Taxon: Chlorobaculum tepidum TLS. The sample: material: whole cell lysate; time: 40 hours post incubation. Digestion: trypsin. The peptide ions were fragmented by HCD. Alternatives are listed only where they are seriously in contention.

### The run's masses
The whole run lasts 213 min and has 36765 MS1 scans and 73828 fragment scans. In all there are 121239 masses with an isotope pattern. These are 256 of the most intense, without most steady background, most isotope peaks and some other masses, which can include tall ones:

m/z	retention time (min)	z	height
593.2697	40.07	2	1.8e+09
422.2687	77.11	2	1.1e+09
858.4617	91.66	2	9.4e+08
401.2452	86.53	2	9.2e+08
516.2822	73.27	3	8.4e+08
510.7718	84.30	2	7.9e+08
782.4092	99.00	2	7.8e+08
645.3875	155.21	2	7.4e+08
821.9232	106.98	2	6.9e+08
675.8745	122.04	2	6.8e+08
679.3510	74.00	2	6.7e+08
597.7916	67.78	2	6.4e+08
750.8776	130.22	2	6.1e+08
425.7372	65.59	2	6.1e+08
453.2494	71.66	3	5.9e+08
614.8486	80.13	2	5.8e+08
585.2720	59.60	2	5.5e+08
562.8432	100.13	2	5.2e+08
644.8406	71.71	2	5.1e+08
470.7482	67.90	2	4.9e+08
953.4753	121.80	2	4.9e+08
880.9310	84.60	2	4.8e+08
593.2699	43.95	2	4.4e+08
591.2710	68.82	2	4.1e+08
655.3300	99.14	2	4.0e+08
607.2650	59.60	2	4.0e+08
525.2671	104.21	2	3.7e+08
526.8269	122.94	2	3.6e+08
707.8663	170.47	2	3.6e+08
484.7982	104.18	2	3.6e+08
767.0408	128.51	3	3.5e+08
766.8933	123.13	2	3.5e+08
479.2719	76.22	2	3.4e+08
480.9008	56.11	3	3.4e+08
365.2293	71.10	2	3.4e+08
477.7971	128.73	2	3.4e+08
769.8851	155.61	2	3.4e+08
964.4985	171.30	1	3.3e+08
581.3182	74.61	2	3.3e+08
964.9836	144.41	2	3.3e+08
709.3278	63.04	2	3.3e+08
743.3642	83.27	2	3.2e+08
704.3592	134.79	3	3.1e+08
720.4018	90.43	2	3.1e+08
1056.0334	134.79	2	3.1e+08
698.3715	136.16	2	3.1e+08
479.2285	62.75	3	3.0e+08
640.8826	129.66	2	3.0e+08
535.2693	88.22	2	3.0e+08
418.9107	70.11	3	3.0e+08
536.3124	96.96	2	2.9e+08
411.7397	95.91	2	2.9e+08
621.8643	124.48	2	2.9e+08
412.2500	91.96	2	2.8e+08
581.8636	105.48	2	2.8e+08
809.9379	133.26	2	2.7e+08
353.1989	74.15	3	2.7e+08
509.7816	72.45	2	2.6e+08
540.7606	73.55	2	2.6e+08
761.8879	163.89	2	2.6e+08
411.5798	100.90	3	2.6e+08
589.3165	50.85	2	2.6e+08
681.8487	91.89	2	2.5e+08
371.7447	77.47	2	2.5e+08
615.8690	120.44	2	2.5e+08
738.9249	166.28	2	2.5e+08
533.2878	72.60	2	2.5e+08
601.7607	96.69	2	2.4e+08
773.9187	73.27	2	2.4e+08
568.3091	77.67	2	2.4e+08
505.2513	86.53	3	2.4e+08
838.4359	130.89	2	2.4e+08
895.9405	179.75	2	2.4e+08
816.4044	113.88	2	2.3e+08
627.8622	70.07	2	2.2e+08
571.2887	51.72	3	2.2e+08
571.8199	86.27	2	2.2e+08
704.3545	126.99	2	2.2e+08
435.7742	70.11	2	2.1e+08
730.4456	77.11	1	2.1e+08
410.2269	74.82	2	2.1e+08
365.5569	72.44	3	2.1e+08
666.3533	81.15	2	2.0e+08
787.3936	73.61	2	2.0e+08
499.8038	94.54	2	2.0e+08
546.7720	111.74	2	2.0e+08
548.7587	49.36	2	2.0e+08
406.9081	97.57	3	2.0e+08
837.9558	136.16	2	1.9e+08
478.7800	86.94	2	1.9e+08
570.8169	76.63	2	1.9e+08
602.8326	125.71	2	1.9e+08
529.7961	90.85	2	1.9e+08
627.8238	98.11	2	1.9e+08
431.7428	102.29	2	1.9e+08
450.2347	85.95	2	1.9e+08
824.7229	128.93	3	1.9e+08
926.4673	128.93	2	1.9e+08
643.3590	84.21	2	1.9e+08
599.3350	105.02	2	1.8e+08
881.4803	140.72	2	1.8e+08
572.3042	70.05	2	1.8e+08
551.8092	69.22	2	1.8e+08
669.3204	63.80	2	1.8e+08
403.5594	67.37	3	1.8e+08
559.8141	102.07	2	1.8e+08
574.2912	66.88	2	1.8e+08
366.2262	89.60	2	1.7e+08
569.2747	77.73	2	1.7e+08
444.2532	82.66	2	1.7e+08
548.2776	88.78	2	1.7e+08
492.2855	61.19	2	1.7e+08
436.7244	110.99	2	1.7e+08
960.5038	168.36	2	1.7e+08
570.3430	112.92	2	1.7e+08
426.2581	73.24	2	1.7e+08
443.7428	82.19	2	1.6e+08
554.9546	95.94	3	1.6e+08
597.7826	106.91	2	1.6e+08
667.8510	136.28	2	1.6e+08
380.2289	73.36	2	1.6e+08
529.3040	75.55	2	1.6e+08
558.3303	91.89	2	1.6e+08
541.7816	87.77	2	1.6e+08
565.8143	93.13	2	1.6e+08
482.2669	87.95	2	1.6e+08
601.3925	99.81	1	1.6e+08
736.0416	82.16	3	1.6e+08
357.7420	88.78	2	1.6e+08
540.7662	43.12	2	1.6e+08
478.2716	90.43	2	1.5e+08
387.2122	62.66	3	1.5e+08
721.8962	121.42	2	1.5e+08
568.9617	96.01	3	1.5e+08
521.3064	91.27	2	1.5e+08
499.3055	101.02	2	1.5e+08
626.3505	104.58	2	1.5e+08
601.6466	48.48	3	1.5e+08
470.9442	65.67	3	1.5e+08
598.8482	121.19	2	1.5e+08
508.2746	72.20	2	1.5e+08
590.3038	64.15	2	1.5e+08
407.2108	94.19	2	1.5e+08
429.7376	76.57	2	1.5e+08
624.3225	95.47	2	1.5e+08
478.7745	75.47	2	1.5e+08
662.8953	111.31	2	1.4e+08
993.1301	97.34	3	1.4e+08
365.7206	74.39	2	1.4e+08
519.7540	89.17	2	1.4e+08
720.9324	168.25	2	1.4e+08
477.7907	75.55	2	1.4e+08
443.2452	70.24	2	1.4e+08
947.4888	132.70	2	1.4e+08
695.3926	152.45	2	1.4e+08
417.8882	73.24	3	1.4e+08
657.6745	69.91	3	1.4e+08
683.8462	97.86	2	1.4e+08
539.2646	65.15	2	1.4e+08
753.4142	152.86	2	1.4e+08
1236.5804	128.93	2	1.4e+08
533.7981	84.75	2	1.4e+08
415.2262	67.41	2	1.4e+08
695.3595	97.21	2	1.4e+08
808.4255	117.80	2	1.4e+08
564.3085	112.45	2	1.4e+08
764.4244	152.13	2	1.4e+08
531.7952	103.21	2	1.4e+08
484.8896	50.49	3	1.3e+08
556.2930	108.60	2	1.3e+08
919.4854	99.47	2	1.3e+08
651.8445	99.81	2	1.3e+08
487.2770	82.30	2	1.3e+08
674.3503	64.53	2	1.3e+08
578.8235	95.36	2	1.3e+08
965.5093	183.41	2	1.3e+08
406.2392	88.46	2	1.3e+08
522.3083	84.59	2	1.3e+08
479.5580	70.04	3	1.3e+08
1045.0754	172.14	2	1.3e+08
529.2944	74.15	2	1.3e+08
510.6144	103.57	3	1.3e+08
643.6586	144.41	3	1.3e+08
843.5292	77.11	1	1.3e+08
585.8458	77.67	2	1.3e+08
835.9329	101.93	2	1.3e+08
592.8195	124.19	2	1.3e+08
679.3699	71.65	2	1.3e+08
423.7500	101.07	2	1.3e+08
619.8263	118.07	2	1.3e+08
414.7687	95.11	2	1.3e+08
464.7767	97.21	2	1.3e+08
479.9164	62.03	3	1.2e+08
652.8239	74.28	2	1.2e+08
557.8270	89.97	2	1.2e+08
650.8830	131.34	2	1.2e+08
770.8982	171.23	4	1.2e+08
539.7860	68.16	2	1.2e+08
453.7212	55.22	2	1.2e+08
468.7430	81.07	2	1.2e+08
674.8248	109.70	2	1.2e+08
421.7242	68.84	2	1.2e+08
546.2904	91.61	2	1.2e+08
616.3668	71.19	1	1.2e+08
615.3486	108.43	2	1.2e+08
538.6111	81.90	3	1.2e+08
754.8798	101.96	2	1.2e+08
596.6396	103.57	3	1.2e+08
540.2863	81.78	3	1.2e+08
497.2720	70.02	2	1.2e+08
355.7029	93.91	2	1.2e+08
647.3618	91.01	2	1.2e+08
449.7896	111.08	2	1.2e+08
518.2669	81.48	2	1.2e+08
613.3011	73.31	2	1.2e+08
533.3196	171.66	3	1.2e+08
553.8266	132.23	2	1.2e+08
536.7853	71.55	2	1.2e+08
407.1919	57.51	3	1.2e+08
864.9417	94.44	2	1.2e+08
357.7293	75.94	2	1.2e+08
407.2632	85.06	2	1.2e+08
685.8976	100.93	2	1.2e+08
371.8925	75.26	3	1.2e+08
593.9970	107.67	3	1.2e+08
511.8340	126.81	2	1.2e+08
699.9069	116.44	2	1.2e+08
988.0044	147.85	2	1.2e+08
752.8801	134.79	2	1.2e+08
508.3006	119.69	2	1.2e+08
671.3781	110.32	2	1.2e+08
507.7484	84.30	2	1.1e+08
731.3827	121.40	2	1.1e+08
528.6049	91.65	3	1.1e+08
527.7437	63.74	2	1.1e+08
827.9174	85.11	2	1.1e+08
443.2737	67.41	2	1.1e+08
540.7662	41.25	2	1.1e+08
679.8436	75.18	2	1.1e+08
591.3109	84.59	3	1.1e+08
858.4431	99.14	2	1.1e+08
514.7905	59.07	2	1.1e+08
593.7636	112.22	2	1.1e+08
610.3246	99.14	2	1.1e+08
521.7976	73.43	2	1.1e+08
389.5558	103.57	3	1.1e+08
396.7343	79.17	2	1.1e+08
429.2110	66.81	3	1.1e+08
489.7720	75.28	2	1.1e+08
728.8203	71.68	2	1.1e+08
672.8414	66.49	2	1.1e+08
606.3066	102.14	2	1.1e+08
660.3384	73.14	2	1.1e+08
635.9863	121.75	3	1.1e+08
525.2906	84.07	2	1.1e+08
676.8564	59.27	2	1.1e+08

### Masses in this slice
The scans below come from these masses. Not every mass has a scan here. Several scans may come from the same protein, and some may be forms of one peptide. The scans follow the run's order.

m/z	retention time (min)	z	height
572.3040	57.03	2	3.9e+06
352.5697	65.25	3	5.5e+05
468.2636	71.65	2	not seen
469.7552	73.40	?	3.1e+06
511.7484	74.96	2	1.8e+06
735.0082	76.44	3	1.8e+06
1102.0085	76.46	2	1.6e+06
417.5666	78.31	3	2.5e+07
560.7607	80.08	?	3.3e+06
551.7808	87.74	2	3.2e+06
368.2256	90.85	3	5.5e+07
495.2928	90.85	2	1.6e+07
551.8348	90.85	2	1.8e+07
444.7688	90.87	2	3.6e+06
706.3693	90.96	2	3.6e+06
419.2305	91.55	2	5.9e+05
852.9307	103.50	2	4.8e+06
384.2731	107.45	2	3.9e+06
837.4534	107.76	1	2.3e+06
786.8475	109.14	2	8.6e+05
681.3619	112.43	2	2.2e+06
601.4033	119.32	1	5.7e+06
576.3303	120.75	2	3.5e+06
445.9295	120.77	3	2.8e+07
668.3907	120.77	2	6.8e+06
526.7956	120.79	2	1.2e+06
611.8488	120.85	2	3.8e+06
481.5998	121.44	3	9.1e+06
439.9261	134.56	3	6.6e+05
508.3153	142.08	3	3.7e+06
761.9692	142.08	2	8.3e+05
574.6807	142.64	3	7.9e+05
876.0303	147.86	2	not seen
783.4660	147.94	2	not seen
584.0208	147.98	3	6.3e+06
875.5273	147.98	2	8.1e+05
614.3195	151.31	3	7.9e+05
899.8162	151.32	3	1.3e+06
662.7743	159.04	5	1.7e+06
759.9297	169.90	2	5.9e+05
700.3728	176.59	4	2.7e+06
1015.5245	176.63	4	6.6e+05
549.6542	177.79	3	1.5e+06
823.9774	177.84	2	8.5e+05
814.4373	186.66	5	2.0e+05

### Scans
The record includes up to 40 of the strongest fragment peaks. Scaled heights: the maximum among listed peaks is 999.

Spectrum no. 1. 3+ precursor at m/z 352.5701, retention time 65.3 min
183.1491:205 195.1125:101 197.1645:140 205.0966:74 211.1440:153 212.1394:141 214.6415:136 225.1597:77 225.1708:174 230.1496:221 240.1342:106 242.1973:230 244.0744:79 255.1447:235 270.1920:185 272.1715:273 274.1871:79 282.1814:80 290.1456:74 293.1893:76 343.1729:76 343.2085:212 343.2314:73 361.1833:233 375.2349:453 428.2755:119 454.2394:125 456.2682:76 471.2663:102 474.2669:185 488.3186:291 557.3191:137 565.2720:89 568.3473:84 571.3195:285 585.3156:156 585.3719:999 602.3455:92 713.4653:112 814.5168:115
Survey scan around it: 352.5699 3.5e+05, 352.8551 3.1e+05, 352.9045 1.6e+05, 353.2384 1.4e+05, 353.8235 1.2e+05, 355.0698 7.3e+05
Best hit: KLTKPLTVR - 0.99
Ion assignments: y2 at 274.1871, y3 at 375.2349, y4 at 488.3186, y5 at 585.3719, y5++ at 293.1893, y6 at 713.4653, y7 at 814.5168, b3 at 343.2314, y5-NH3 at 568.3473, b2-NH3 at 225.1597

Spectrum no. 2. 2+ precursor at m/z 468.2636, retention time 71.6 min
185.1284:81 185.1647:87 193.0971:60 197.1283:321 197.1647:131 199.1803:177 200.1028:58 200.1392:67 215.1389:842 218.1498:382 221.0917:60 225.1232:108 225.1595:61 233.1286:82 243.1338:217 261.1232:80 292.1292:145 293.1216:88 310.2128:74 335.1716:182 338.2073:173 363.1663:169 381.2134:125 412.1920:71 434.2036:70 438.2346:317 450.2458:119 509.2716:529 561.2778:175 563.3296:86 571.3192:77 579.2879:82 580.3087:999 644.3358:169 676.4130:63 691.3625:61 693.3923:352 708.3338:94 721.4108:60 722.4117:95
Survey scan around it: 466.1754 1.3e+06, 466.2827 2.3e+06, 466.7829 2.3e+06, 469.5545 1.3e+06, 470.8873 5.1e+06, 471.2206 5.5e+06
Best hit: ELIAAGYAK - 0.99
Ion assignments: y2 at 218.1498, y3 at 381.2134, y4 at 438.2346, y5 at 509.2716, y6 at 580.3087, y7 at 693.3923, b2 at 243.1338, y2-H2O at 200.1392, b2-H2O at 225.1232, b3-H2O at 338.2073, a2 at 215.1389, IA internal at 185.1284, GY-CO internal at 193.0971, AAG internal at 200.1028, GY internal at 221.0917, AGY internal at 292.1292, AAGY internal at 363.1663

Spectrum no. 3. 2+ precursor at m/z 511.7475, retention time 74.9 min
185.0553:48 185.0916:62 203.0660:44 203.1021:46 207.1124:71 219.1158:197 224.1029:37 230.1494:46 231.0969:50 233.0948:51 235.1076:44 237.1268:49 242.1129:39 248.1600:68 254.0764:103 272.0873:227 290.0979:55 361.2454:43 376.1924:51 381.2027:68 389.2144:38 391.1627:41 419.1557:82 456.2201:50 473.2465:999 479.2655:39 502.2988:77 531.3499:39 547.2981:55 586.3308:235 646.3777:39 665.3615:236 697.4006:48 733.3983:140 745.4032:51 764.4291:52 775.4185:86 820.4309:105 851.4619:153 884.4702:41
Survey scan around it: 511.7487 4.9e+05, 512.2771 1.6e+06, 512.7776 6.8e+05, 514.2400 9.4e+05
Best hit: DSSFLPSGGR - 0.99
Ion assignments: y4 at 376.1924, y5 at 473.2465, y5++ at 237.1268, y6 at 586.3308, y7 at 733.3983, y8 at 820.4309, b2 at 203.0660, b3 at 290.0979, y5-NH3 at 456.2201, b2-H2O at 185.0553, b3-H2O at 272.0873, b4-H2O at 419.1557, PS internal at 185.0916, SF-CO internal at 207.1124, PSG-H2O internal at 224.1029, SF internal at 235.1076, PSG internal at 242.1129
Probably co-isolated: M[Oxidation]VEDGILTK (2+, m/z 511.26): y2 at 248.1600, y3 at 361.2454, y5 at 531.3499, y6 at 646.3777, y7 at 775.4185

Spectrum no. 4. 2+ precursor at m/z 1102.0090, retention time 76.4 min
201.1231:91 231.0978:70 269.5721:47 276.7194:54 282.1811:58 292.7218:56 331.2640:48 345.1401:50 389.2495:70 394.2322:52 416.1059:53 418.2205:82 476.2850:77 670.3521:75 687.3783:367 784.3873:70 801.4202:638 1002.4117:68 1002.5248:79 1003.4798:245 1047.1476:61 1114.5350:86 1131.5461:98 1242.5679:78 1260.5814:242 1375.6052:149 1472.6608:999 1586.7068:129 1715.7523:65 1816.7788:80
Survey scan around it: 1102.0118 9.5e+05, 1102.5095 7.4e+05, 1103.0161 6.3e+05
Best hit: VSLSTENPDEQSDNPNSTLR - 0.99
Ion assignments: y3 at 389.2495, y4 at 476.2850, y6 at 687.3783, y7 at 801.4202, y9 at 1003.4798, y10 at 1131.5461, y11 at 1260.5814, y12 at 1375.6052, y13 at 1472.6608, y14 at 1586.7068, y15 at 1715.7523, y16 at 1816.7788, y6-NH3 at 670.3521, y7-NH3 at 784.3873, y11-H2O at 1242.5679, b3-H2O at 282.1811, SL internal at 201.1231, TE internal at 231.0978, TEN internal at 345.1401

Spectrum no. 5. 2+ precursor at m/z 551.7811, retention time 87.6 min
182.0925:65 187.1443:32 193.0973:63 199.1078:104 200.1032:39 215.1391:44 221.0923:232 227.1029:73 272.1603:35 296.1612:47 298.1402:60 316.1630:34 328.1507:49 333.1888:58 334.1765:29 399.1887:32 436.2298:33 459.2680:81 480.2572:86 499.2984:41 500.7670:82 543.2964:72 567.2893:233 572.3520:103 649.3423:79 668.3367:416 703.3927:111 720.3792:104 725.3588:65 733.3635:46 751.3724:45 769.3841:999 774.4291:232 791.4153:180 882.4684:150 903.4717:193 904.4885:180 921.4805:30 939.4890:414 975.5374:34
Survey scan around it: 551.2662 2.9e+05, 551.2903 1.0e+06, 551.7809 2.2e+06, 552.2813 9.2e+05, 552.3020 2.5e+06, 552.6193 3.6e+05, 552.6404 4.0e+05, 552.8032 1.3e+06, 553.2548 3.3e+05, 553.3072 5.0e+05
Best hit: YGITTSFGTR - 0.99
Ion assignments: y3 at 333.1888, y4 at 480.2572, y5 at 567.2893, y6 at 668.3367, y7 at 769.3841, y8 at 882.4684, y9 at 939.4890, b2 at 221.0923, b3 at 334.1765, y7-H2O at 751.3724, y9-H2O at 921.4805, b3-H2O at 316.1630, a2 at 193.0973, IT-CO internal at 187.1443, IT internal at 215.1391, GIT internal at 272.1603
Probably co-isolated: TPEAMLANVR (2+, m/z 551.29): b2 at 199.1078, b3 at 328.1507, b4 at 399.1887, y4 at 459.2680, y5 at 572.3520, y6 at 703.3927, y7 at 774.4291, y8 at 903.4717

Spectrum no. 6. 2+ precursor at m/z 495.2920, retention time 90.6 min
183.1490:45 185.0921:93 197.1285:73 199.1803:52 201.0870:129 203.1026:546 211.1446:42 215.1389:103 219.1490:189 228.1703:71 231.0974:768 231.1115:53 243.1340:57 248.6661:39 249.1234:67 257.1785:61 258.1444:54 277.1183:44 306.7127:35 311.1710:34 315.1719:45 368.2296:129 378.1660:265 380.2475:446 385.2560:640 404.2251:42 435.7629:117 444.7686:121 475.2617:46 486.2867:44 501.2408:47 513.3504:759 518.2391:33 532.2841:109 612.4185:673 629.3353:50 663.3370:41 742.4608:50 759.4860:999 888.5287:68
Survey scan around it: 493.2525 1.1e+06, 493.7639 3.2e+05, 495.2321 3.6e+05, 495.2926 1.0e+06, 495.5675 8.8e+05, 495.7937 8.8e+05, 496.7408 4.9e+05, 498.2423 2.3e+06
Best hit: TEFVKPLR - 0.99
Ion assignments: y3 at 385.2560, y4 at 513.3504, y4++ at 257.1785, y5 at 612.4185, y5++ at 306.7127, y6 at 759.4860, y6++ at 380.2475, y7 at 888.5287, y7++ at 444.7686, b2 at 231.0974, b3 at 378.1660, y3-NH3 at 368.2296, y4-NH3++ at 248.6661, y6-NH3 at 742.4608, y7-H2O++ at 435.7629, a2 at 203.1026, parent-H2O++ at 486.2867, PL-CO internal at 183.1490, PL internal at 211.1446, VK internal at 228.1703, EF-CO internal at 249.1234, EF internal at 277.1183

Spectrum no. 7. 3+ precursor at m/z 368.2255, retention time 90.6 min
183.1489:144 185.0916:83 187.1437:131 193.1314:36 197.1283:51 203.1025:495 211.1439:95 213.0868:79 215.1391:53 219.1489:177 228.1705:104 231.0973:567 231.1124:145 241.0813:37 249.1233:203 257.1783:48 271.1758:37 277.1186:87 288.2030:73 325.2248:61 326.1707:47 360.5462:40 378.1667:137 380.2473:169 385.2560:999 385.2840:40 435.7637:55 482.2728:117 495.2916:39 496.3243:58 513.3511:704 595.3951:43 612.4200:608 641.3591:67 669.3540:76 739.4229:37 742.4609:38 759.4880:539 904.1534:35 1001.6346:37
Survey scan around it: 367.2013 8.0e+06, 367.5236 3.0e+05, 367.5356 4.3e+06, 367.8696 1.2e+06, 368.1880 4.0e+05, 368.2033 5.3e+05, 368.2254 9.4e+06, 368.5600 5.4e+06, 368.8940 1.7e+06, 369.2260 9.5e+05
Compared with scan 6, this peptide measures about 113.09 Da heavier. The two peak together, so the shorter may have broken off the longer in the ion source. Shared peaks include that scan's y3, y4, y4++, y5, y6 and y6++.
Best hit: LTEFVKPLR - 0.99
Ion assignments: y2 at 288.2030, y3 at 385.2560, y3++ at 193.1314, y4 at 513.3511, y4++ at 257.1783, y5 at 612.4200, y6 at 759.4880, y6++ at 380.2473, y8++ at 495.2916, b2 at 215.1391, y2-NH3 at 271.1758, y4-NH3 at 496.3243, y5-NH3 at 595.3951, y6-NH3 at 742.4609, y7-H2O++ at 435.7637, b2-H2O at 197.1283, b3-H2O at 326.1707, a2 at 187.1437, PL-CO internal at 183.1489, TE-CO internal at 203.1025, PL internal at 211.1439, TE-H2O internal at 213.0868, VK internal at 228.1705, TE internal at 231.0973, EF-CO internal at 249.1233, EF internal at 277.1186, VKP internal at 325.2248, TEF internal at 378.1667

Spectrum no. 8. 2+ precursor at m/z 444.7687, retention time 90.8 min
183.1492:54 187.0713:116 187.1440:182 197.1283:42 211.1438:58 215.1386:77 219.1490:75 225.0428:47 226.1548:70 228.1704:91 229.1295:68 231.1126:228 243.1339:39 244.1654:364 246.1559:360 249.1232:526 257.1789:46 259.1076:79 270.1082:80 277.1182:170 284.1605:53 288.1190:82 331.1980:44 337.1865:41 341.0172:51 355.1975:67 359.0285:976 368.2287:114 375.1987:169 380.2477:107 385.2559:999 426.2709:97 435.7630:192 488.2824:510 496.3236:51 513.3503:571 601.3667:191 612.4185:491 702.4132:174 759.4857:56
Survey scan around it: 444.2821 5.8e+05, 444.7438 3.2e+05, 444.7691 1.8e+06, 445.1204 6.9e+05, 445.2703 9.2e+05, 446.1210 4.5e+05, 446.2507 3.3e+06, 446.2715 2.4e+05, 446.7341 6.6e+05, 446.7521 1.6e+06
Relative to scan 6, this peptide measures about 101.05 Da lighter. The two peak together, so the shorter may have broken off the longer in the ion source. Recurring here: that scan's y3, y4, y4++, y5, y6 and y6++. Shifted by that mass: that scan's b3 to 277.1182 (b2 here).
Best hit: EFVKPLR - 0.95
Ion assignments: y3 at 385.2559, y4 at 513.3503, y4++ at 257.1789, y5 at 612.4185, y6 at 759.4857, y6++ at 380.2477, b2 at 277.1182, y3-NH3 at 368.2287, y4-NH3 at 496.3236, b2-H2O at 259.1076, a2 at 249.1232, parent-H2O++ at 435.7630, PL-CO internal at 183.1492, PL internal at 211.1438, KP internal at 226.1548, VK internal at 228.1704

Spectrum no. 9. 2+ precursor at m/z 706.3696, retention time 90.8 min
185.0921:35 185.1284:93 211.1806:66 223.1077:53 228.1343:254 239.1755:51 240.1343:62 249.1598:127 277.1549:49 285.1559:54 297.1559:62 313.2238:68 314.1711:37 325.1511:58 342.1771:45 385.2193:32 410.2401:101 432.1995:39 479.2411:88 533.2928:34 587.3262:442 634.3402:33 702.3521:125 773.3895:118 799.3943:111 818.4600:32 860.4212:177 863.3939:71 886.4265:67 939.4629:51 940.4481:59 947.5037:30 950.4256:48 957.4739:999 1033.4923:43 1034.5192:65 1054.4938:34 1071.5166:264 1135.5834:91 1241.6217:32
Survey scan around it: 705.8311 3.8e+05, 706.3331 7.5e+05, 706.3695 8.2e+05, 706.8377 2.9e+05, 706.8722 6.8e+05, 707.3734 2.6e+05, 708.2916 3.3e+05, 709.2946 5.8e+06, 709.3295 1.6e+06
Best hit: LYTSEIATGSLEK - 0.90
Ion assignments: y5 at 533.2928, y6 at 634.3402, y8 at 818.4600, y9 at 947.5037, y11 at 1135.5834, b2 at 277.1549, a2 at 249.1598

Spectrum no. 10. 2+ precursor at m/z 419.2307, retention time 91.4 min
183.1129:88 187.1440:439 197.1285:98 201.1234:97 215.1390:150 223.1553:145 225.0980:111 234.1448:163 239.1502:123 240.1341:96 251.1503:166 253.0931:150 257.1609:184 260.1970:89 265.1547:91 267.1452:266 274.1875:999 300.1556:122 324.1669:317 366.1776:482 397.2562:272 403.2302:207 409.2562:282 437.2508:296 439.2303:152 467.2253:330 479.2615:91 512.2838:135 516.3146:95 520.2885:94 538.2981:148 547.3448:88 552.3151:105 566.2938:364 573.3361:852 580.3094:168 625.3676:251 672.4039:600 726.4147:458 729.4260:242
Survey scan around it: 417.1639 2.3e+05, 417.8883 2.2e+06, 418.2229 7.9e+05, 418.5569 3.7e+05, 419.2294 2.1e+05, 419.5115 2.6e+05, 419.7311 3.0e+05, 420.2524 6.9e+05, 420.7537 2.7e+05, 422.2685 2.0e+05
Best hit: unassigned

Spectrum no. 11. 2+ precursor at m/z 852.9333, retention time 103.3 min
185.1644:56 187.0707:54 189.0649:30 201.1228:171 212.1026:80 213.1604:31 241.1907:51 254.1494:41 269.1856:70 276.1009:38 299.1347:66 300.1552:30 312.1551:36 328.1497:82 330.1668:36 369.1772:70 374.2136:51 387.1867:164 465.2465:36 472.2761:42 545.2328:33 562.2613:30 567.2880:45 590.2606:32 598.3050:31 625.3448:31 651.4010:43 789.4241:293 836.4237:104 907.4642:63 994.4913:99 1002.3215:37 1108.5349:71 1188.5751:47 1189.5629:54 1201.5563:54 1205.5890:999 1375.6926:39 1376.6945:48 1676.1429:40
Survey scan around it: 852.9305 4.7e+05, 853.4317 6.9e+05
Best hit: SIEGIPNSAGYIEQAR - 0.99
Ion assignments: y3 at 374.2136, y7 at 836.4237, y8 at 907.4642, y9 at 994.4913, y10 at 1108.5349, y11 at 1205.5890, y13 at 1375.6926, b2 at 201.1228, b3 at 330.1668, b4 at 387.1867, b3-H2O at 312.1551, b4-H2O at 369.1772, EG internal at 187.0707, PN internal at 212.1026, PNS internal at 299.1347, IEG internal at 300.1552, y13 M+1 at 1376.6945

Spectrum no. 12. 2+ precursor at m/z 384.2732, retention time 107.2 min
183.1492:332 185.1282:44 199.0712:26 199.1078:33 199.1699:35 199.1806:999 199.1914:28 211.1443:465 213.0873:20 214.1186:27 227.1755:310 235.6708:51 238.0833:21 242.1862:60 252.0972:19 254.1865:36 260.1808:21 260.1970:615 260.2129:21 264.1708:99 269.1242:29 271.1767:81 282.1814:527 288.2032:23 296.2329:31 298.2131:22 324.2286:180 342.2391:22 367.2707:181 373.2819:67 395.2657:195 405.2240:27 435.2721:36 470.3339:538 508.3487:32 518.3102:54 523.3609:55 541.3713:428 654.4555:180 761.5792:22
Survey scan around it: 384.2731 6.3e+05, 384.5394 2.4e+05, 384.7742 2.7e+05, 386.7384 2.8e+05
Best hit: LLAPIIK - 0.99
Ion assignments: y2 at 260.1970, y3 at 373.2819, y4 at 470.3339, y4++ at 235.6708, y5 at 541.3713, y6 at 654.4555, b2 at 227.1755, b3 at 298.2131, b4 at 395.2657, b5 at 508.3487, y2-H2O at 242.1862, a2 at 199.1806, a4 at 367.2707, PI-CO internal at 183.1492, LA internal at 185.1282, PI internal at 211.1443, LAP internal at 282.1814, PII internal at 324.2286

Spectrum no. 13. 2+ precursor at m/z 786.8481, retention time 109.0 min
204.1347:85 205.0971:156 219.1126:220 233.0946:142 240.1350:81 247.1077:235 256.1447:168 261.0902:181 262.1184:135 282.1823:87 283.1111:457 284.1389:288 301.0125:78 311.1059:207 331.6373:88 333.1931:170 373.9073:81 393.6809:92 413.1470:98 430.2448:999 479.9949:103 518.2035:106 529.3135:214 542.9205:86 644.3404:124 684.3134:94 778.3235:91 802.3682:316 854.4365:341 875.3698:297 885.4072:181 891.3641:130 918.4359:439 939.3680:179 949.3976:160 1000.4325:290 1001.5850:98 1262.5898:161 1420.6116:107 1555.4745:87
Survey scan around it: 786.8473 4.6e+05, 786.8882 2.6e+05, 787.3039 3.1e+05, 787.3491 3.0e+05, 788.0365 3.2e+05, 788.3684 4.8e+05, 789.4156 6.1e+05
Best hit: M[Oxidation]YTDSSDIDVPWK - 0.90
Ion assignments: y2 at 333.1931, y3 at 430.2448, y4 at 529.3135, y5 at 644.3404, y11 at 1262.5898, b2 at 311.1059, y7-H2O at 854.4365, b2-CH4SO at 247.1077, a2 at 283.1111

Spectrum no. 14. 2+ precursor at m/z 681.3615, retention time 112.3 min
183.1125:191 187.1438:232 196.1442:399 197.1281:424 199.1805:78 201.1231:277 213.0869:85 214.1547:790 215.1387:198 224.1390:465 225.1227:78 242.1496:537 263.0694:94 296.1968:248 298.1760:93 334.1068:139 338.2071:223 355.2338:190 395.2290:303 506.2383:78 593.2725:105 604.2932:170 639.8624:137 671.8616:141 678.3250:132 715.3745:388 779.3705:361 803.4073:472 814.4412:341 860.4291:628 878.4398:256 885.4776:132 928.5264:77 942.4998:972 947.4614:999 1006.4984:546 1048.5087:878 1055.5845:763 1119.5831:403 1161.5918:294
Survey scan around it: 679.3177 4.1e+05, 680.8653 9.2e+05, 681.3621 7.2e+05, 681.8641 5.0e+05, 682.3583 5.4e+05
Best hit: VTLTSGPLSEAMR - 0.99
Ion assignments: y4 at 506.2383, y5 at 593.2725, y7 at 803.4073, y8 at 860.4291, y9 at 947.4614, y10 at 1048.5087, y11 at 1161.5918, b2 at 201.1231, b2-H2O at 183.1125, b3-H2O at 296.1968, PLS internal at 298.1760
Probably co-isolated: QLIGAVTNM[Oxidation]IER (2+, m/z 680.87): b2 at 242.1496, b3 at 355.2338, y5 at 678.3250, y6 at 779.3705, y7 at 878.4398, y9 at 1006.4984, y10 at 1119.5831

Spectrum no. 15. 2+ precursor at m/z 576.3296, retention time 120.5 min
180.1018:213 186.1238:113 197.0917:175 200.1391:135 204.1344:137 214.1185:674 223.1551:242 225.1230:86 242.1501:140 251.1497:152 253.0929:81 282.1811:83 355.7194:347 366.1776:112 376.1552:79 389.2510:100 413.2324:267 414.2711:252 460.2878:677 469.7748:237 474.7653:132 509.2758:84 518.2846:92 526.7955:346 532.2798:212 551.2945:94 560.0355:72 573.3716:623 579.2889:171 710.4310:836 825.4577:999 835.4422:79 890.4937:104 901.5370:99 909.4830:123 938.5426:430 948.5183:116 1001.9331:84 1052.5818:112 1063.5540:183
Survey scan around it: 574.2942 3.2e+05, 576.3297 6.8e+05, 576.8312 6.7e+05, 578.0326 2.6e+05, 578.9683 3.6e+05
Best hit: VNIDHIATLR - 0.99
Ion assignments: y3 at 389.2510, y4 at 460.2878, y5 at 573.3716, y6 at 710.4310, y6++ at 355.7194, y7 at 825.4577, y7++ at 413.2324, y8 at 938.5426, y8++ at 469.7748, y9 at 1052.5818, y9++ at 526.7955, b2 at 214.1185, b5 at 579.2889, y9-NH3++ at 518.2846, b2-NH3 at 197.0917, a2 at 186.1238, a5 at 551.2945, HI-CO internal at 223.1551, HI internal at 251.1497, DH internal at 253.0929, IDH internal at 366.1776

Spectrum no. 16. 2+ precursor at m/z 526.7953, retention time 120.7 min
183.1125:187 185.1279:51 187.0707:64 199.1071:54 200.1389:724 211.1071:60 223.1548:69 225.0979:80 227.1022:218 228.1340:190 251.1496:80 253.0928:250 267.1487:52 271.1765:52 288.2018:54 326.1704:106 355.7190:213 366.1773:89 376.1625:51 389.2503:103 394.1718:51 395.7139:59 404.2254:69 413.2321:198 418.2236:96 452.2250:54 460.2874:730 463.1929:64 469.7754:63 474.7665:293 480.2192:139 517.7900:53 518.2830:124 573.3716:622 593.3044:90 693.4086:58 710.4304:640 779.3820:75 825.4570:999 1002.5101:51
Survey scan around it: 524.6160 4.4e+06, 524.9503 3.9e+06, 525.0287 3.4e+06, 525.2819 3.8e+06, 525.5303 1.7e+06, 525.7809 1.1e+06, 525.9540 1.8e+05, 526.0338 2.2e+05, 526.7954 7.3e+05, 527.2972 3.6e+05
Relative to scan 15, this peptide measures about 99.07 Da lighter. Recurring here: that scan's y3, y4, y5, y6, y6++, y7, y7++ and y8++. Moved by the same mass: that scan's b5 to 480.2192 (b4 here).
Best hit: NIDHIATLR - 0.99
Ion assignments: y2 at 288.2018, y3 at 389.2503, y4 at 460.2874, y5 at 573.3716, y6 at 710.4304, y6++ at 355.7190, y7 at 825.4570, y7++ at 413.2321, y8++ at 469.7754, b2 at 228.1340, b4 at 480.2192, b5 at 593.3044, y2-NH3 at 271.1765, y6-NH3 at 693.4086, y7-H2O++ at 404.2254, b2-NH3 at 211.1071, b4-NH3 at 463.1929, a2 at 200.1389, a4 at 452.2250, parent-H2O++ at 517.7900, parent-NH3++ at 518.2830, IA internal at 185.1279, HI-CO internal at 223.1548, DH-CO internal at 225.0979, HI internal at 251.1496, DH internal at 253.0928, IDH internal at 366.1773

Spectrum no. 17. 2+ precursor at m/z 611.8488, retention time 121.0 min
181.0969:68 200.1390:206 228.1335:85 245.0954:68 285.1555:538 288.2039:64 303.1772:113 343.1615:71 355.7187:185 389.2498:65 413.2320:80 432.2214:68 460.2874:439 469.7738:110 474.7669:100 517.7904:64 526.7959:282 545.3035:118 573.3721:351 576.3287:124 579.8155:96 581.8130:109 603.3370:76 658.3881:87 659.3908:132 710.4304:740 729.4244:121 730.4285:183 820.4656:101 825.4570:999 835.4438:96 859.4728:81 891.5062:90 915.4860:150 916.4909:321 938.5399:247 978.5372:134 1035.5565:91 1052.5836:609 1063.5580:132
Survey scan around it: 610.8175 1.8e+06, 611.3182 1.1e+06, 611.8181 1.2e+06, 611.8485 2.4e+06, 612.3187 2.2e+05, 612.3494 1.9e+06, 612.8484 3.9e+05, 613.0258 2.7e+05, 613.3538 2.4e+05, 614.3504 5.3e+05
Against scan 15, the neutral mass is about 71.04 Da heavier. The peaks in common include that scan's y6, y6++, y7, y7++, y8, y8++, y9 and y9++. Shifted by that mass: that scan's b2 to 285.1555 (b3 here).
Best hit: AVNIDHIATLR - 0.99
Ion assignments: y2 at 288.2039, y3 at 389.2498, y4 at 460.2874, y5 at 573.3721, y6 at 710.4304, y6++ at 355.7187, y7 at 825.4570, y7++ at 413.2320, y8 at 938.5399, y8++ at 469.7738, y9 at 1052.5836, y9++ at 526.7959, y10++ at 576.3287, b3 at 285.1555, y9-NH3 at 1035.5565, y9-H2O++ at 517.7904, parent-NH3++ at 603.3370, NI-CO internal at 200.1390, NI internal at 228.1335, NID internal at 343.1615

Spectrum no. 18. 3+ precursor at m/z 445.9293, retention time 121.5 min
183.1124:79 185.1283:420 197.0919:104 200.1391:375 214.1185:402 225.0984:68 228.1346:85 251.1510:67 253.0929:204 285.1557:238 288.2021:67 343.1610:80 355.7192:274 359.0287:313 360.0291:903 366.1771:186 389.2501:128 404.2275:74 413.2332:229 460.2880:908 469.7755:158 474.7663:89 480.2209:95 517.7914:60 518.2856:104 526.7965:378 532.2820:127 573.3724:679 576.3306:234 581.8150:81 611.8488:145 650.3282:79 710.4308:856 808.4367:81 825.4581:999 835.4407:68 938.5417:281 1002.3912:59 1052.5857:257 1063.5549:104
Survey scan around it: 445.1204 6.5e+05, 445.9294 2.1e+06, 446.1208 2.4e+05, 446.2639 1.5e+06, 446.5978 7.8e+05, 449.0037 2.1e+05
Against scan 17, the neutral mass is about 113.08 Da heavier. Shared peaks include that scan's y6++, y7, y7++, y8, y8++, y9, y9++ and y10++.
Best hit: LAVNIDHIATLR - 0.99
Ion assignments: y2 at 288.2021, y3 at 389.2501, y4 at 460.2880, y5 at 573.3724, y6 at 710.4308, y6++ at 355.7192, y7 at 825.4581, y7++ at 413.2332, y8 at 938.5417, y8++ at 469.7755, y9 at 1052.5857, y9++ at 526.7965, y10++ at 576.3306, y11++ at 611.8488, b2 at 185.1283, y7-NH3 at 808.4367, y7-H2O++ at 404.2275, y9-H2O++ at 517.7914, y9-NH3++ at 518.2856, NI-CO internal at 200.1391, VN internal at 214.1185, DH-CO internal at 225.0984, NI internal at 228.1346, HI internal at 251.1510, DH internal at 253.0929, AVN internal at 285.1557, NID internal at 343.1610, IDH internal at 366.1771, NIDH internal at 480.2209

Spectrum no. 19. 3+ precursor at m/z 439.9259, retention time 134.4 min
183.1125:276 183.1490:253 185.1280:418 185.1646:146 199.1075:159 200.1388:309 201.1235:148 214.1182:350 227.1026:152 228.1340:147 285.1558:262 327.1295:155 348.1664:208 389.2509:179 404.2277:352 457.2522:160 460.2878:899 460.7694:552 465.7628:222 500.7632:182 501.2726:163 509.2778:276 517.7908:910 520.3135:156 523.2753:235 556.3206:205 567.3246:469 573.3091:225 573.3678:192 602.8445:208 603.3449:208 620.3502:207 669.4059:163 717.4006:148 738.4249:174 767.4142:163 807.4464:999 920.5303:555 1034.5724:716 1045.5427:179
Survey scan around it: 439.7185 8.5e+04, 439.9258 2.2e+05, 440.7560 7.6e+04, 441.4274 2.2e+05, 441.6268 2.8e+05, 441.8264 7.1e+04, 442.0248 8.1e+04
Compared with scan 18, this peptide measures about 18.01 Da lighter. Shared peaks include that scan's b2, y3, y4 and y5. Moved by the same mass, divided by the ion's charge: that scan's y7 to 807.4464, y7++ to 404.2277, y8 to 920.5303, y8++ to 460.7694, y9 to 1034.5724.
Best hit: LAVNID[Dehydrated]HIATLR - 0.90
Ion assignments: y3 at 389.2509, y4 at 460.2878, y5 at 573.3678, y7 at 807.4464, y7++ at 404.2277, y8 at 920.5303, y8++ at 460.7694, y9 at 1034.5724, y9++ at 517.7908, y10++ at 567.3246, y11++ at 602.8445, b2 at 185.1280, y9-NH3++ at 509.2778, NI-CO internal at 200.1388, VN internal at 214.1182, NI internal at 228.1340, AVN internal at 285.1558, ID[Dehydrated]H internal at 348.1664, y11++ M+1 at 603.3449

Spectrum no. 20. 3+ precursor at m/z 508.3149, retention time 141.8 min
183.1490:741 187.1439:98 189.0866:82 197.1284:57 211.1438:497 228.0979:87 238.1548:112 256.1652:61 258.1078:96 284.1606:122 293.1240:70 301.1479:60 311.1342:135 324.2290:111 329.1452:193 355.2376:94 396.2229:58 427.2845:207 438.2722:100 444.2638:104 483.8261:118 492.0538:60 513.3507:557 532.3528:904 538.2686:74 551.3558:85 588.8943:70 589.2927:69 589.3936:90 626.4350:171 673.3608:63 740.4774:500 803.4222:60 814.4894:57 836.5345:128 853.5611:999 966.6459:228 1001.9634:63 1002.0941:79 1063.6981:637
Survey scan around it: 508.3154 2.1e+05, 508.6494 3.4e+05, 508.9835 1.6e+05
Best hit: ASSTIPILNLPIKR - 0.99
Ion assignments: y4 at 513.3507, y5 at 626.4350, y6 at 740.4774, y7 at 853.5611, y7++ at 427.2845, y8 at 966.6459, y8++ at 483.8261, y9 at 1063.6981, y9++ at 532.3528, y10++ at 588.8943, y7-NH3 at 836.5345, b3-H2O at 228.0979, b4-H2O at 329.1452, IP-CO internal at 183.1490, ST internal at 189.0866, IP internal at 211.1438, IPI internal at 324.2290, PILN internal at 438.2722, PILNL internal at 551.3558, y10++ M+1 at 589.3936

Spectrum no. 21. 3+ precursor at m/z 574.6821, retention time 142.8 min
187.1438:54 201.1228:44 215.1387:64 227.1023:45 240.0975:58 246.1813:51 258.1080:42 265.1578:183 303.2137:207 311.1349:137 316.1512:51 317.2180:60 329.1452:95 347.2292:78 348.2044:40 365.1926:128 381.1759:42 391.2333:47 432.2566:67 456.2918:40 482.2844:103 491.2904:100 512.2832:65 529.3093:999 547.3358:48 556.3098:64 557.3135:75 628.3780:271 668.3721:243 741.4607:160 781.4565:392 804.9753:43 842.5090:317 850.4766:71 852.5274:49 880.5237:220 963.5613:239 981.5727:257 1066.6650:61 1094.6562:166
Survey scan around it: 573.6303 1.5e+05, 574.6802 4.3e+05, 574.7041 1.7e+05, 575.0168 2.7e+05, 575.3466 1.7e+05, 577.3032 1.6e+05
Best hit: LSVRPDLVTLVPEKR - 0.99
Ion assignments: y2 at 303.2137, y3 at 432.2566, y4 at 529.3093, y4++ at 265.1578, y5 at 628.3780, y6 at 741.4607, y7 at 842.5090, y14++ at 804.9753, b2 at 201.1228, b4 at 456.2918, b6 at 668.3721, b7 at 781.4565, b7++ at 391.2333, b8 at 880.5237, b9 at 981.5727, b9++ at 491.2904, b10 at 1094.6562, y4-NH3 at 512.2832, b9-H2O at 963.5613, b9-H2O++ at 482.2844, a8 at 852.5274, a10 at 1066.6650, TL-CO internal at 187.1438, TL internal at 215.1387, PE internal at 227.1023

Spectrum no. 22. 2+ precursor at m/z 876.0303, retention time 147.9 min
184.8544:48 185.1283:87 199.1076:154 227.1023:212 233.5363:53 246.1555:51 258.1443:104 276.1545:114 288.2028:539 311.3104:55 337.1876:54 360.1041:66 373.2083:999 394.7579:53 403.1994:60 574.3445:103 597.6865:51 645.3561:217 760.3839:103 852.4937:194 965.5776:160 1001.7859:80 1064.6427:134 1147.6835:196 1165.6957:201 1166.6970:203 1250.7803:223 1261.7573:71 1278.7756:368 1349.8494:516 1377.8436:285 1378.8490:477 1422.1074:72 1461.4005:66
Best hit: IALSVRPDLVTLVPEK as its M+1 isotope - 0.99
Ion assignments: y2 at 276.1545, y3 at 373.2083, b2 at 185.1283, b8 at 852.4937, b9 at 965.5776, b10 at 1064.6427, b11 at 1165.6957, b12 at 1278.7756, b13 at 1377.8436, y2-H2O at 258.1443, b11-H2O at 1147.6835, b11-H2O++ at 574.3445, b12-NH3 at 1261.7573, a12 at 1250.7803, a13 at 1349.8494, PE-CO internal at 199.1076, PE internal at 227.1023, b11 M+1 at 1166.6970, b13 M+1 at 1378.8490

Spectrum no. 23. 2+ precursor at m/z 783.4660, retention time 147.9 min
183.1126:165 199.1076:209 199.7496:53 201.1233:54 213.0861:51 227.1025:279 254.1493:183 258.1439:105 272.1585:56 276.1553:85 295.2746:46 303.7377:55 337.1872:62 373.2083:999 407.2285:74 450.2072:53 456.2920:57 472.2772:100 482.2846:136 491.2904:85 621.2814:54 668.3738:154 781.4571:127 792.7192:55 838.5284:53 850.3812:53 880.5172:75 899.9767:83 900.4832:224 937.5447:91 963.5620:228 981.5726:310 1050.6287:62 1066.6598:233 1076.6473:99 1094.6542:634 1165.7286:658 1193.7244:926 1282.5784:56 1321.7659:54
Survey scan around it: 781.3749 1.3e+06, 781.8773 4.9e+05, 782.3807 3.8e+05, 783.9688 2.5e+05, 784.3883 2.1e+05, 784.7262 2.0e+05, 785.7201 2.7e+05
Relative to scan 21, the neutral mass is about 156.11 Da lighter. The peaks in common include scan 21's b2, b4, b6, b7, b8, b9, b9++ and b10. Moved by the same mass: scan 21's y3 to 276.1553 (y2 here), y4 to 373.2083 (y3 here), y5 to 472.2772 (y4 here).
Best hit: LSVRPDLVTLVPEK - 0.99
Ion assignments: y2 at 276.1553, y3 at 373.2083, y4 at 472.2772, b2 at 201.1233, b4 at 456.2920, b6 at 668.3738, b7 at 781.4571, b8 at 880.5172, b9 at 981.5726, b9++ at 491.2904, b10 at 1094.6542, b11 at 1193.7244, y2-H2O at 258.1439, b2-H2O at 183.1126, b9-H2O at 963.5620, b9-H2O++ at 482.2846, b10-H2O at 1076.6473, a10 at 1066.6598, a11 at 1165.7286, PE-CO internal at 199.1076, PD internal at 213.0861, PE internal at 227.1025

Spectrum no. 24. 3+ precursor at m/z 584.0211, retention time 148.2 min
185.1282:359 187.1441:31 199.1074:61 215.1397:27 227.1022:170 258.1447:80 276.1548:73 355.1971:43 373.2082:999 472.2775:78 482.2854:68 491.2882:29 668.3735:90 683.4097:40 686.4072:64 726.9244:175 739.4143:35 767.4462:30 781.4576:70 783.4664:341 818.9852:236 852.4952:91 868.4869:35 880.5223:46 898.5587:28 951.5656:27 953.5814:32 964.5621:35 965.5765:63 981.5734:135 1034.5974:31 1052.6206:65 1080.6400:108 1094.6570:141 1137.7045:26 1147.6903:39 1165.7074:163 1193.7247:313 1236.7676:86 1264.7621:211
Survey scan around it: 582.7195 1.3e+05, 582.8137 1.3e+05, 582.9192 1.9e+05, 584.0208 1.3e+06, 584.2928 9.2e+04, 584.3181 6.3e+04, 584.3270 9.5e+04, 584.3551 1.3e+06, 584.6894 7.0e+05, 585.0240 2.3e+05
Compared with scan 23, the neutral mass is about 184.12 Da heavier. Recurring here: that scan's y2, y3 and y4. Shifted by that mass: that scan's b6 to 852.4952 (b8 here), b7 to 965.5765 (b9 here).
Best hit: IALSVRPDLVTLVPEK - 0.99
Ion assignments: y2 at 276.1548, y3 at 373.2082, y4 at 472.2775, y6 at 686.4072, y8 at 898.5587, y12++ at 683.4097, y13++ at 726.9244, y14++ at 783.4664, y15++ at 818.9852, b2 at 185.1282, b8 at 852.4952, b9 at 965.5765, y2-H2O at 258.1447, y3-H2O at 355.1971, b11-H2O at 1147.6903, TL-CO internal at 187.1441, PE-CO internal at 199.1074, TL internal at 215.1397, PE internal at 227.1022

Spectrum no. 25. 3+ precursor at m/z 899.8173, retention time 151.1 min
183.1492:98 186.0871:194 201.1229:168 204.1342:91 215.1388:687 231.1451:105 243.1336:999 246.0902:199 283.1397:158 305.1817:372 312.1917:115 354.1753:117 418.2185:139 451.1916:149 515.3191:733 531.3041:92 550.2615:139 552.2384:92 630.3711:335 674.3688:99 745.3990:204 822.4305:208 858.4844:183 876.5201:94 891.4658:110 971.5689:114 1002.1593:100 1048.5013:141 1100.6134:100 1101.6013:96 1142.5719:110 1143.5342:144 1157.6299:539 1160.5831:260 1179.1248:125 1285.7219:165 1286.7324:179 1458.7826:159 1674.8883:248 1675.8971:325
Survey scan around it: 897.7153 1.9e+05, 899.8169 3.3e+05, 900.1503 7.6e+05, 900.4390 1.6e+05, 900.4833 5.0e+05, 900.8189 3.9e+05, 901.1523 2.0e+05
Best hit: IEVTGGPANAIPEKEISDTFLPITGK - 0.60; alternatively other - 0.40
Ion assignments: y2 at 204.1342, y3 at 305.1817, y5 at 515.3191, y8 at 876.5201, y15 at 1674.8883, b2 at 243.1336, y4-NH3++ at 201.1229, a2 at 215.1388, PAN internal at 283.1397, PIT internal at 312.1917, PANA internal at 354.1753, y15 M+1 at 1675.8971

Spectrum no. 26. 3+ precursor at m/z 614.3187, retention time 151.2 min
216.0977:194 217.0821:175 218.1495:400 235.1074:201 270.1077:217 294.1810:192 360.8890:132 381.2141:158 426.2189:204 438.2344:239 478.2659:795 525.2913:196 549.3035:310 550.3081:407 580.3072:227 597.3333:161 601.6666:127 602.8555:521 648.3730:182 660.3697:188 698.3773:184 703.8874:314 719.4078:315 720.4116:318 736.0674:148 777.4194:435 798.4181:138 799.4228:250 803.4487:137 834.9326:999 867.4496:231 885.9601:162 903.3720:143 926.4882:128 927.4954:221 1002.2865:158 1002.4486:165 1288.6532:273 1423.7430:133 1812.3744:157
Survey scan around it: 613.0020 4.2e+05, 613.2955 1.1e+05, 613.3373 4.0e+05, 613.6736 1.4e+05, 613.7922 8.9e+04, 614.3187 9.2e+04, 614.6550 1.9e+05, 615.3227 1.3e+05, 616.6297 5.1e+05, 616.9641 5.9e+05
Against scan 2, the neutral mass is about 905.42 Da heavier. Shared peaks include that scan's y2, y3, y4 and y6.
Best hit: ATDFSDIRELIAAGYAK - 0.99
Ion assignments: y2 at 218.1495, y3 at 381.2141, y4 at 438.2344, y6 at 580.3072, y11++ at 602.8555, y12++ at 660.3697, y13++ at 703.8874, y14++ at 777.4194, y15++ at 834.9326, b3-H2O at 270.1077

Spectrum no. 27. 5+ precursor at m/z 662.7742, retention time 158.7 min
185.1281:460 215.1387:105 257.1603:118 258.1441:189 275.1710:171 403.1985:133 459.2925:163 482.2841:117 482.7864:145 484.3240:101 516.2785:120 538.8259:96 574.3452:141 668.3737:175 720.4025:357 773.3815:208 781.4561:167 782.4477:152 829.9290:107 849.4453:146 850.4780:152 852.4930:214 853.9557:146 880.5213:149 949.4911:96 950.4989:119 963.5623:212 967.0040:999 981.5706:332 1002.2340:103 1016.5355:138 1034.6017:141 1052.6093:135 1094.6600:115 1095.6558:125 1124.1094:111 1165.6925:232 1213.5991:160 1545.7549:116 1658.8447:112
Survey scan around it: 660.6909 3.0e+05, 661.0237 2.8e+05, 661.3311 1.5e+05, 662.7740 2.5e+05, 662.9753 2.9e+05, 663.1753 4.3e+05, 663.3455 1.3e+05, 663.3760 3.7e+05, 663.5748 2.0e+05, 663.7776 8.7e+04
Best hit: IALSVRPDLVTLVPEKREELTTEGGFAIQK - 0.90
Ion assignments: y2 at 275.1710, y4 at 459.2925, y7 at 720.4025, y8 at 849.4453, y9 at 950.4989, y15++ at 853.9557, y17++ at 967.0040, y18++ at 1016.5355, b2 at 185.1281, b8 at 852.4930, b11 at 1165.6925, y2-H2O at 257.1603, y2-NH3 at 258.1441, b11-H2O++ at 574.3452, TL internal at 215.1387

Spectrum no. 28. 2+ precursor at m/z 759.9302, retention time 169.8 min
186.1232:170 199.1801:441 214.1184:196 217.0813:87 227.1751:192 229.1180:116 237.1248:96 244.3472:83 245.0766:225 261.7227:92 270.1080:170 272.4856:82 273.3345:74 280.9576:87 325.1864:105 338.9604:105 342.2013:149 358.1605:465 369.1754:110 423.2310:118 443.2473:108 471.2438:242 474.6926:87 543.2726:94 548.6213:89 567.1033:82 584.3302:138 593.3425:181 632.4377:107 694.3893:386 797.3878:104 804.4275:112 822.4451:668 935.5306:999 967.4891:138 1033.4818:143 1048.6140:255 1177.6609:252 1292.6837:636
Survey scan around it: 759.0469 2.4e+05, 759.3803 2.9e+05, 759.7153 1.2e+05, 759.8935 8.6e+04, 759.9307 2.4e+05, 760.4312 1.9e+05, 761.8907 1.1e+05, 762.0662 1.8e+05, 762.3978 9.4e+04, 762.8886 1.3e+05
Best hit: ILDELLQTGLFTR - 0.99
Ion assignments: y3 at 423.2310, y5 at 593.3425, y6 at 694.3893, y7 at 822.4451, y8 at 935.5306, y9 at 1048.6140, y10 at 1177.6609, y11 at 1292.6837, b2 at 227.1751, b3 at 342.2013, b4 at 471.2438, b5 at 584.3302, y7-H2O at 804.4275, a2 at 199.1801, a4 at 443.2473, DE-CO internal at 217.0813, LD internal at 229.1180, DE internal at 245.0766, LDE internal at 358.1605

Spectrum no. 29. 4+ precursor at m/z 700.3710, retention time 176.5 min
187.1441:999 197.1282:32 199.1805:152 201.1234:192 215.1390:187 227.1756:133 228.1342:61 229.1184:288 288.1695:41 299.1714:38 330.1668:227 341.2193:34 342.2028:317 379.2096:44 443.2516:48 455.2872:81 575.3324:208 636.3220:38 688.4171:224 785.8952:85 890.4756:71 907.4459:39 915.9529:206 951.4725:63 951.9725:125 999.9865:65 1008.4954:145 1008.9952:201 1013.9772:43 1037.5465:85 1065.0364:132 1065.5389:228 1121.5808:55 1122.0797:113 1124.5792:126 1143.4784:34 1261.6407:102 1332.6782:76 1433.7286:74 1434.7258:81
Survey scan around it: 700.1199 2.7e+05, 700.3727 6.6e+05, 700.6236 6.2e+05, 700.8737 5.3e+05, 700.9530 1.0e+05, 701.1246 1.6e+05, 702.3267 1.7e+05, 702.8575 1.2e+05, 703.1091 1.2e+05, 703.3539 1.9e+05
Best hit: TIDLLILNAPYHTAHSFSDLPVGFR as its M+1 isotope - 0.90
Ion assignments: y3 at 379.2096, y5 at 575.3324, y5++ at 288.1695, y6 at 688.4171, y8 at 890.4756, y9 at 1037.5465, y10 at 1124.5792, y11 at 1261.6407, y12 at 1332.6782, y13 at 1433.7286, y14++ at 785.8952, y16++ at 915.9529, y17++ at 951.4725, y18++ at 1008.4954, y19++ at 1065.0364, y20++ at 1121.5808, b2 at 215.1390, b3 at 330.1668, b4 at 443.2516, y16-NH3++ at 907.4459, y18-NH3++ at 999.9865, b2-H2O at 197.1282, a2 at 187.1441, LL-CO internal at 199.1805, ID-CO internal at 201.1234, LL internal at 227.1756, LN internal at 228.1342, ID internal at 229.1184, LNA internal at 299.1714, ILN internal at 341.2193, IDL internal at 342.2028, IDLL internal at 455.2872, y17++ M+1 at 951.9725, y18++ M+1 at 1008.9952, y19++ M+1 at 1065.5389, y20++ M+1 at 1122.0797, y13 M+1 at 1434.7258

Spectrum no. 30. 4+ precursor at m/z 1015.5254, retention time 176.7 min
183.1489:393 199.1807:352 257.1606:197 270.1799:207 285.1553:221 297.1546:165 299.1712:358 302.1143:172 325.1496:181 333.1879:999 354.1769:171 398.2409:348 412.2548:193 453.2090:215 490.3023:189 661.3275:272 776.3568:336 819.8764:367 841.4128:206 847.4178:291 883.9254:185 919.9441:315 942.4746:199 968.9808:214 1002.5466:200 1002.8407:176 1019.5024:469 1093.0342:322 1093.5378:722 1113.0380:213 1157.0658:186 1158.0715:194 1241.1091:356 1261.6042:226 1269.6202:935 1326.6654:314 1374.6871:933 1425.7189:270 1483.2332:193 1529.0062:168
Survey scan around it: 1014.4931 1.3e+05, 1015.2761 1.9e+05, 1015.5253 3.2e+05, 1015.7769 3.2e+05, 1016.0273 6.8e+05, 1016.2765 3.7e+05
Best hit: LIQGVGAGLVWDTPIGPAQFTVAKPFAFERDDVNDSAR as its M+1 isotope - 0.90
Ion assignments: y3 at 333.1879, y6 at 661.3275, y7 at 776.3568, y14++ at 819.8764, y15++ at 883.9254, y17++ at 968.9808, y18++ at 1019.5024, y19++ at 1093.0342, y20++ at 1157.0658, y22++ at 1241.1091, y23++ at 1269.6202, y25++ at 1374.6871, b4 at 412.2548, a2 at 199.1807, GLV internal at 270.1799, QGV internal at 285.1553, PAQ internal at 297.1546, IQG internal at 299.1712, WD internal at 302.1143, GPAQ internal at 354.1769, IQGV internal at 398.2409, y19++ M+1 at 1093.5378

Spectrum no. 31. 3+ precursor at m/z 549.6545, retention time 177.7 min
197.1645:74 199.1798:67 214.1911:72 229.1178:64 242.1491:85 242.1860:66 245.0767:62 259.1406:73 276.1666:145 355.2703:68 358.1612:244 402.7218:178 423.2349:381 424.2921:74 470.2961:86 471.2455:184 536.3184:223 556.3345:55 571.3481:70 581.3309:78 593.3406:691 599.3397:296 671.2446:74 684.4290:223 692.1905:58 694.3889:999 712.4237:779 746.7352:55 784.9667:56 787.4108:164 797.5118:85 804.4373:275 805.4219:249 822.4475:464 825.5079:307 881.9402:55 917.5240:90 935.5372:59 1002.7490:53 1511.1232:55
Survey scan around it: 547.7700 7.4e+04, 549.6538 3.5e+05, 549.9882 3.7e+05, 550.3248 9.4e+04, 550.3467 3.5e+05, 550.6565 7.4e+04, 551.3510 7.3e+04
Compared with scan 28, this peptide measures about 128.10 Da heavier. The peaks in common include that scan's y3, y5, y6, y7 and y8. Moved by the same mass: scan 28's b2 to 355.2703 (b3 here), b3 to 470.2961 (b4 here), b4 to 599.3397 (b5 here), b5 to 712.4237 (b6 here).
Best hit: KILDELLQTGLFTR - 0.99
Ion assignments: y2 at 276.1666, y3 at 423.2349, y4 at 536.3184, y5 at 593.3406, y6 at 694.3889, y7 at 822.4475, y8 at 935.5372, b2 at 242.1860, b3 at 355.2703, b4 at 470.2961, b5 at 599.3397, b6 at 712.4237, b7 at 825.5079, y2-NH3 at 259.1406, y7-H2O at 804.4373, y7-NH3 at 805.4219, y7-H2O++ at 402.7218, y8-H2O at 917.5240, b5-H2O at 581.3309, a2 at 214.1911, a5 at 571.3481, a6 at 684.4290, a7 at 797.5118, LD internal at 229.1178, LQ internal at 242.1491, DE internal at 245.0767, LDE internal at 358.1612, ILDE internal at 471.2455

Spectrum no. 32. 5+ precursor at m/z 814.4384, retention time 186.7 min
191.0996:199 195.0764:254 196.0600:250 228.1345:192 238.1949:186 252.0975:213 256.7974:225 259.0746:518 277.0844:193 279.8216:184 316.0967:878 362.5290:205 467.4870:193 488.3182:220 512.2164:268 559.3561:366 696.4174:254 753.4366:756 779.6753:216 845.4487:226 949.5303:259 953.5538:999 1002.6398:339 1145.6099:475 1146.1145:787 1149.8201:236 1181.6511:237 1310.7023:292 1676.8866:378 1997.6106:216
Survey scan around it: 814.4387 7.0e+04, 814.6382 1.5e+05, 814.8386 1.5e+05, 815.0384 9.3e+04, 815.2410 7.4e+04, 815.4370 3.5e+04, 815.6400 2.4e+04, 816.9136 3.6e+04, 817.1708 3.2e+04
Best hit: EM[Oxidation]GLTVVAGHGLSVLNIAPFKELHDIEEVSIGHAIISR - 0.60; alternatively other - 0.40
Ion assignments: y4 at 488.3182, y5 at 559.3561, y6 at 696.4174, y7 at 753.4366, y9 at 953.5538, y11 at 1181.6511, y12 at 1310.7023, y20++ at 1145.6099, b2 at 277.0844, b2-H2O at 259.0746, b3-H2O at 316.0967, b17-H2O++ at 845.4487, LN internal at 228.1345, y20++ M+1 at 1146.1145

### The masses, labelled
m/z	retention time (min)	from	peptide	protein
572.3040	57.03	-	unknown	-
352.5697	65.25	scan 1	KLTKPLTVR	PNPLA domain-containing protein (Q8KC70)
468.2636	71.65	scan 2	ELIAAGYAK	PNPLA domain-containing protein (Q8KC70)
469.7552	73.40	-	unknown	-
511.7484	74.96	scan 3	DSSFLPSGGR	PNPLA domain-containing protein (Q8KC70)
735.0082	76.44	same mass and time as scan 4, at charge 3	VSLSTENPDEQSDNPNSTLR	PNPLA domain-containing protein (Q8KC70)
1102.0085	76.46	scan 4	VSLSTENPDEQSDNPNSTLR	PNPLA domain-containing protein (Q8KC70)
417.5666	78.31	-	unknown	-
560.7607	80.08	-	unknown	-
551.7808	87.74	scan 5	YGITTSFGTR	PNPLA domain-containing protein (Q8KC70)
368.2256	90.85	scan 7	LTEFVKPLR	pdxJ
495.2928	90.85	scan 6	TEFVKPLR	pdxJ
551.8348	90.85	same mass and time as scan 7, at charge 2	LTEFVKPLR	pdxJ
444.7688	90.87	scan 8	EFVKPLR	pdxJ
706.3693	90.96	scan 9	LYTSEIATGSLEK	PNPLA domain-containing protein (Q8KC70)
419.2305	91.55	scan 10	unknown	-
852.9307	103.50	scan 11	SIEGIPNSAGYIEQAR	PNPLA domain-containing protein (Q8KC70)
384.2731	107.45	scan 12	LLAPIIK	PNPLA domain-containing protein (Q8KC70)
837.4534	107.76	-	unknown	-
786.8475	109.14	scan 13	M[Oxidation]YTDSSDIDVPWK	PNPLA domain-containing protein (Q8KC70)
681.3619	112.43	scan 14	VTLTSGPLSEAMR	PNPLA domain-containing protein (Q8KC70)
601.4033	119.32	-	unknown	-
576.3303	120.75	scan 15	VNIDHIATLR	pdxJ
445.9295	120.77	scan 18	LAVNIDHIATLR	pdxJ
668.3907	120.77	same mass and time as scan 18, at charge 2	LAVNIDHIATLR	pdxJ
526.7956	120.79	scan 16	NIDHIATLR	pdxJ
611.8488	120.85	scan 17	AVNIDHIATLR	pdxJ
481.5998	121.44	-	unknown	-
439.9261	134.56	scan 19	LAVNID[Dehydrated]HIATLR	pdxJ
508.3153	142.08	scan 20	ASSTIPILNLPIKR	PNPLA domain-containing protein (Q8KC70)
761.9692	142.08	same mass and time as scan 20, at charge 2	ASSTIPILNLPIKR	PNPLA domain-containing protein (Q8KC70)
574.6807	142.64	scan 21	LSVRPDLVTLVPEKR	pdxJ
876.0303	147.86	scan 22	IALSVRPDLVTLVPEK as its M+1 isotope	pdxJ
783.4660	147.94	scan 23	LSVRPDLVTLVPEK	pdxJ
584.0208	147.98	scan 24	IALSVRPDLVTLVPEK	pdxJ
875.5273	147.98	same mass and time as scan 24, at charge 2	IALSVRPDLVTLVPEK	pdxJ
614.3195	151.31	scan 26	ATDFSDIRELIAAGYAK	PNPLA domain-containing protein (Q8KC70)
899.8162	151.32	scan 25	IEVTGGPANAIPEKEISDTFLPITGK (uncertain)	PNPLA domain-containing protein (Q8KC70), if the peptide is right
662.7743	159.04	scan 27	IALSVRPDLVTLVPEKREELTTEGGFAIQK	pdxJ
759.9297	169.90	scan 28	ILDELLQTGLFTR	PNPLA domain-containing protein (Q8KC70)
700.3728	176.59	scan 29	TIDLLILNAPYHTAHSFSDLPVGFR as its M+1 isotope	PNPLA domain-containing protein (Q8KC70)
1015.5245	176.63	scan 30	LIQGVGAGLVWDTPIGPAQFTVAKPFAFERDDVNDSAR as its M+1 isotope	PNPLA domain-containing protein (Q8KC70)
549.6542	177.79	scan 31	KILDELLQTGLFTR	PNPLA domain-containing protein (Q8KC70)
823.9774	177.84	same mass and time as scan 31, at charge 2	KILDELLQTGLFTR	PNPLA domain-containing protein (Q8KC70)
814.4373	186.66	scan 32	EM[Oxidation]GLTVVAGHGLSVLNIAPFKELHDIEEVSIGHAIISR (uncertain)	pdxJ, if the peptide is right

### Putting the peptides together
- Scans 1, 2, 3, 4, 5, 9, 11, 12, 13, 14, 20, 26, 28, 29, 30 and 31: 16 peptides of PNPLA domain-containing protein (CT1556, Q8KC70). These scans cover residues 122-146, 158-184, 220-232, 266-282, 285-291, 310-325, 339-352, 403-415, 459-467, 499-518, 626-635, 683-692 and 817-854 of its 870 residues. Scan 25 may belong here too.
- Scans 6, 7, 8, 15, 16, 17, 18, 19, 21, 22, 23, 24 and 27: 11 peptides of Pyridoxine 5'-phosphate synthase (pdxJ, Q8KFJ5). These scans cover residues 3-14, 79-108 and 113-121 of its 237 residues. Scan 32 may belong here too.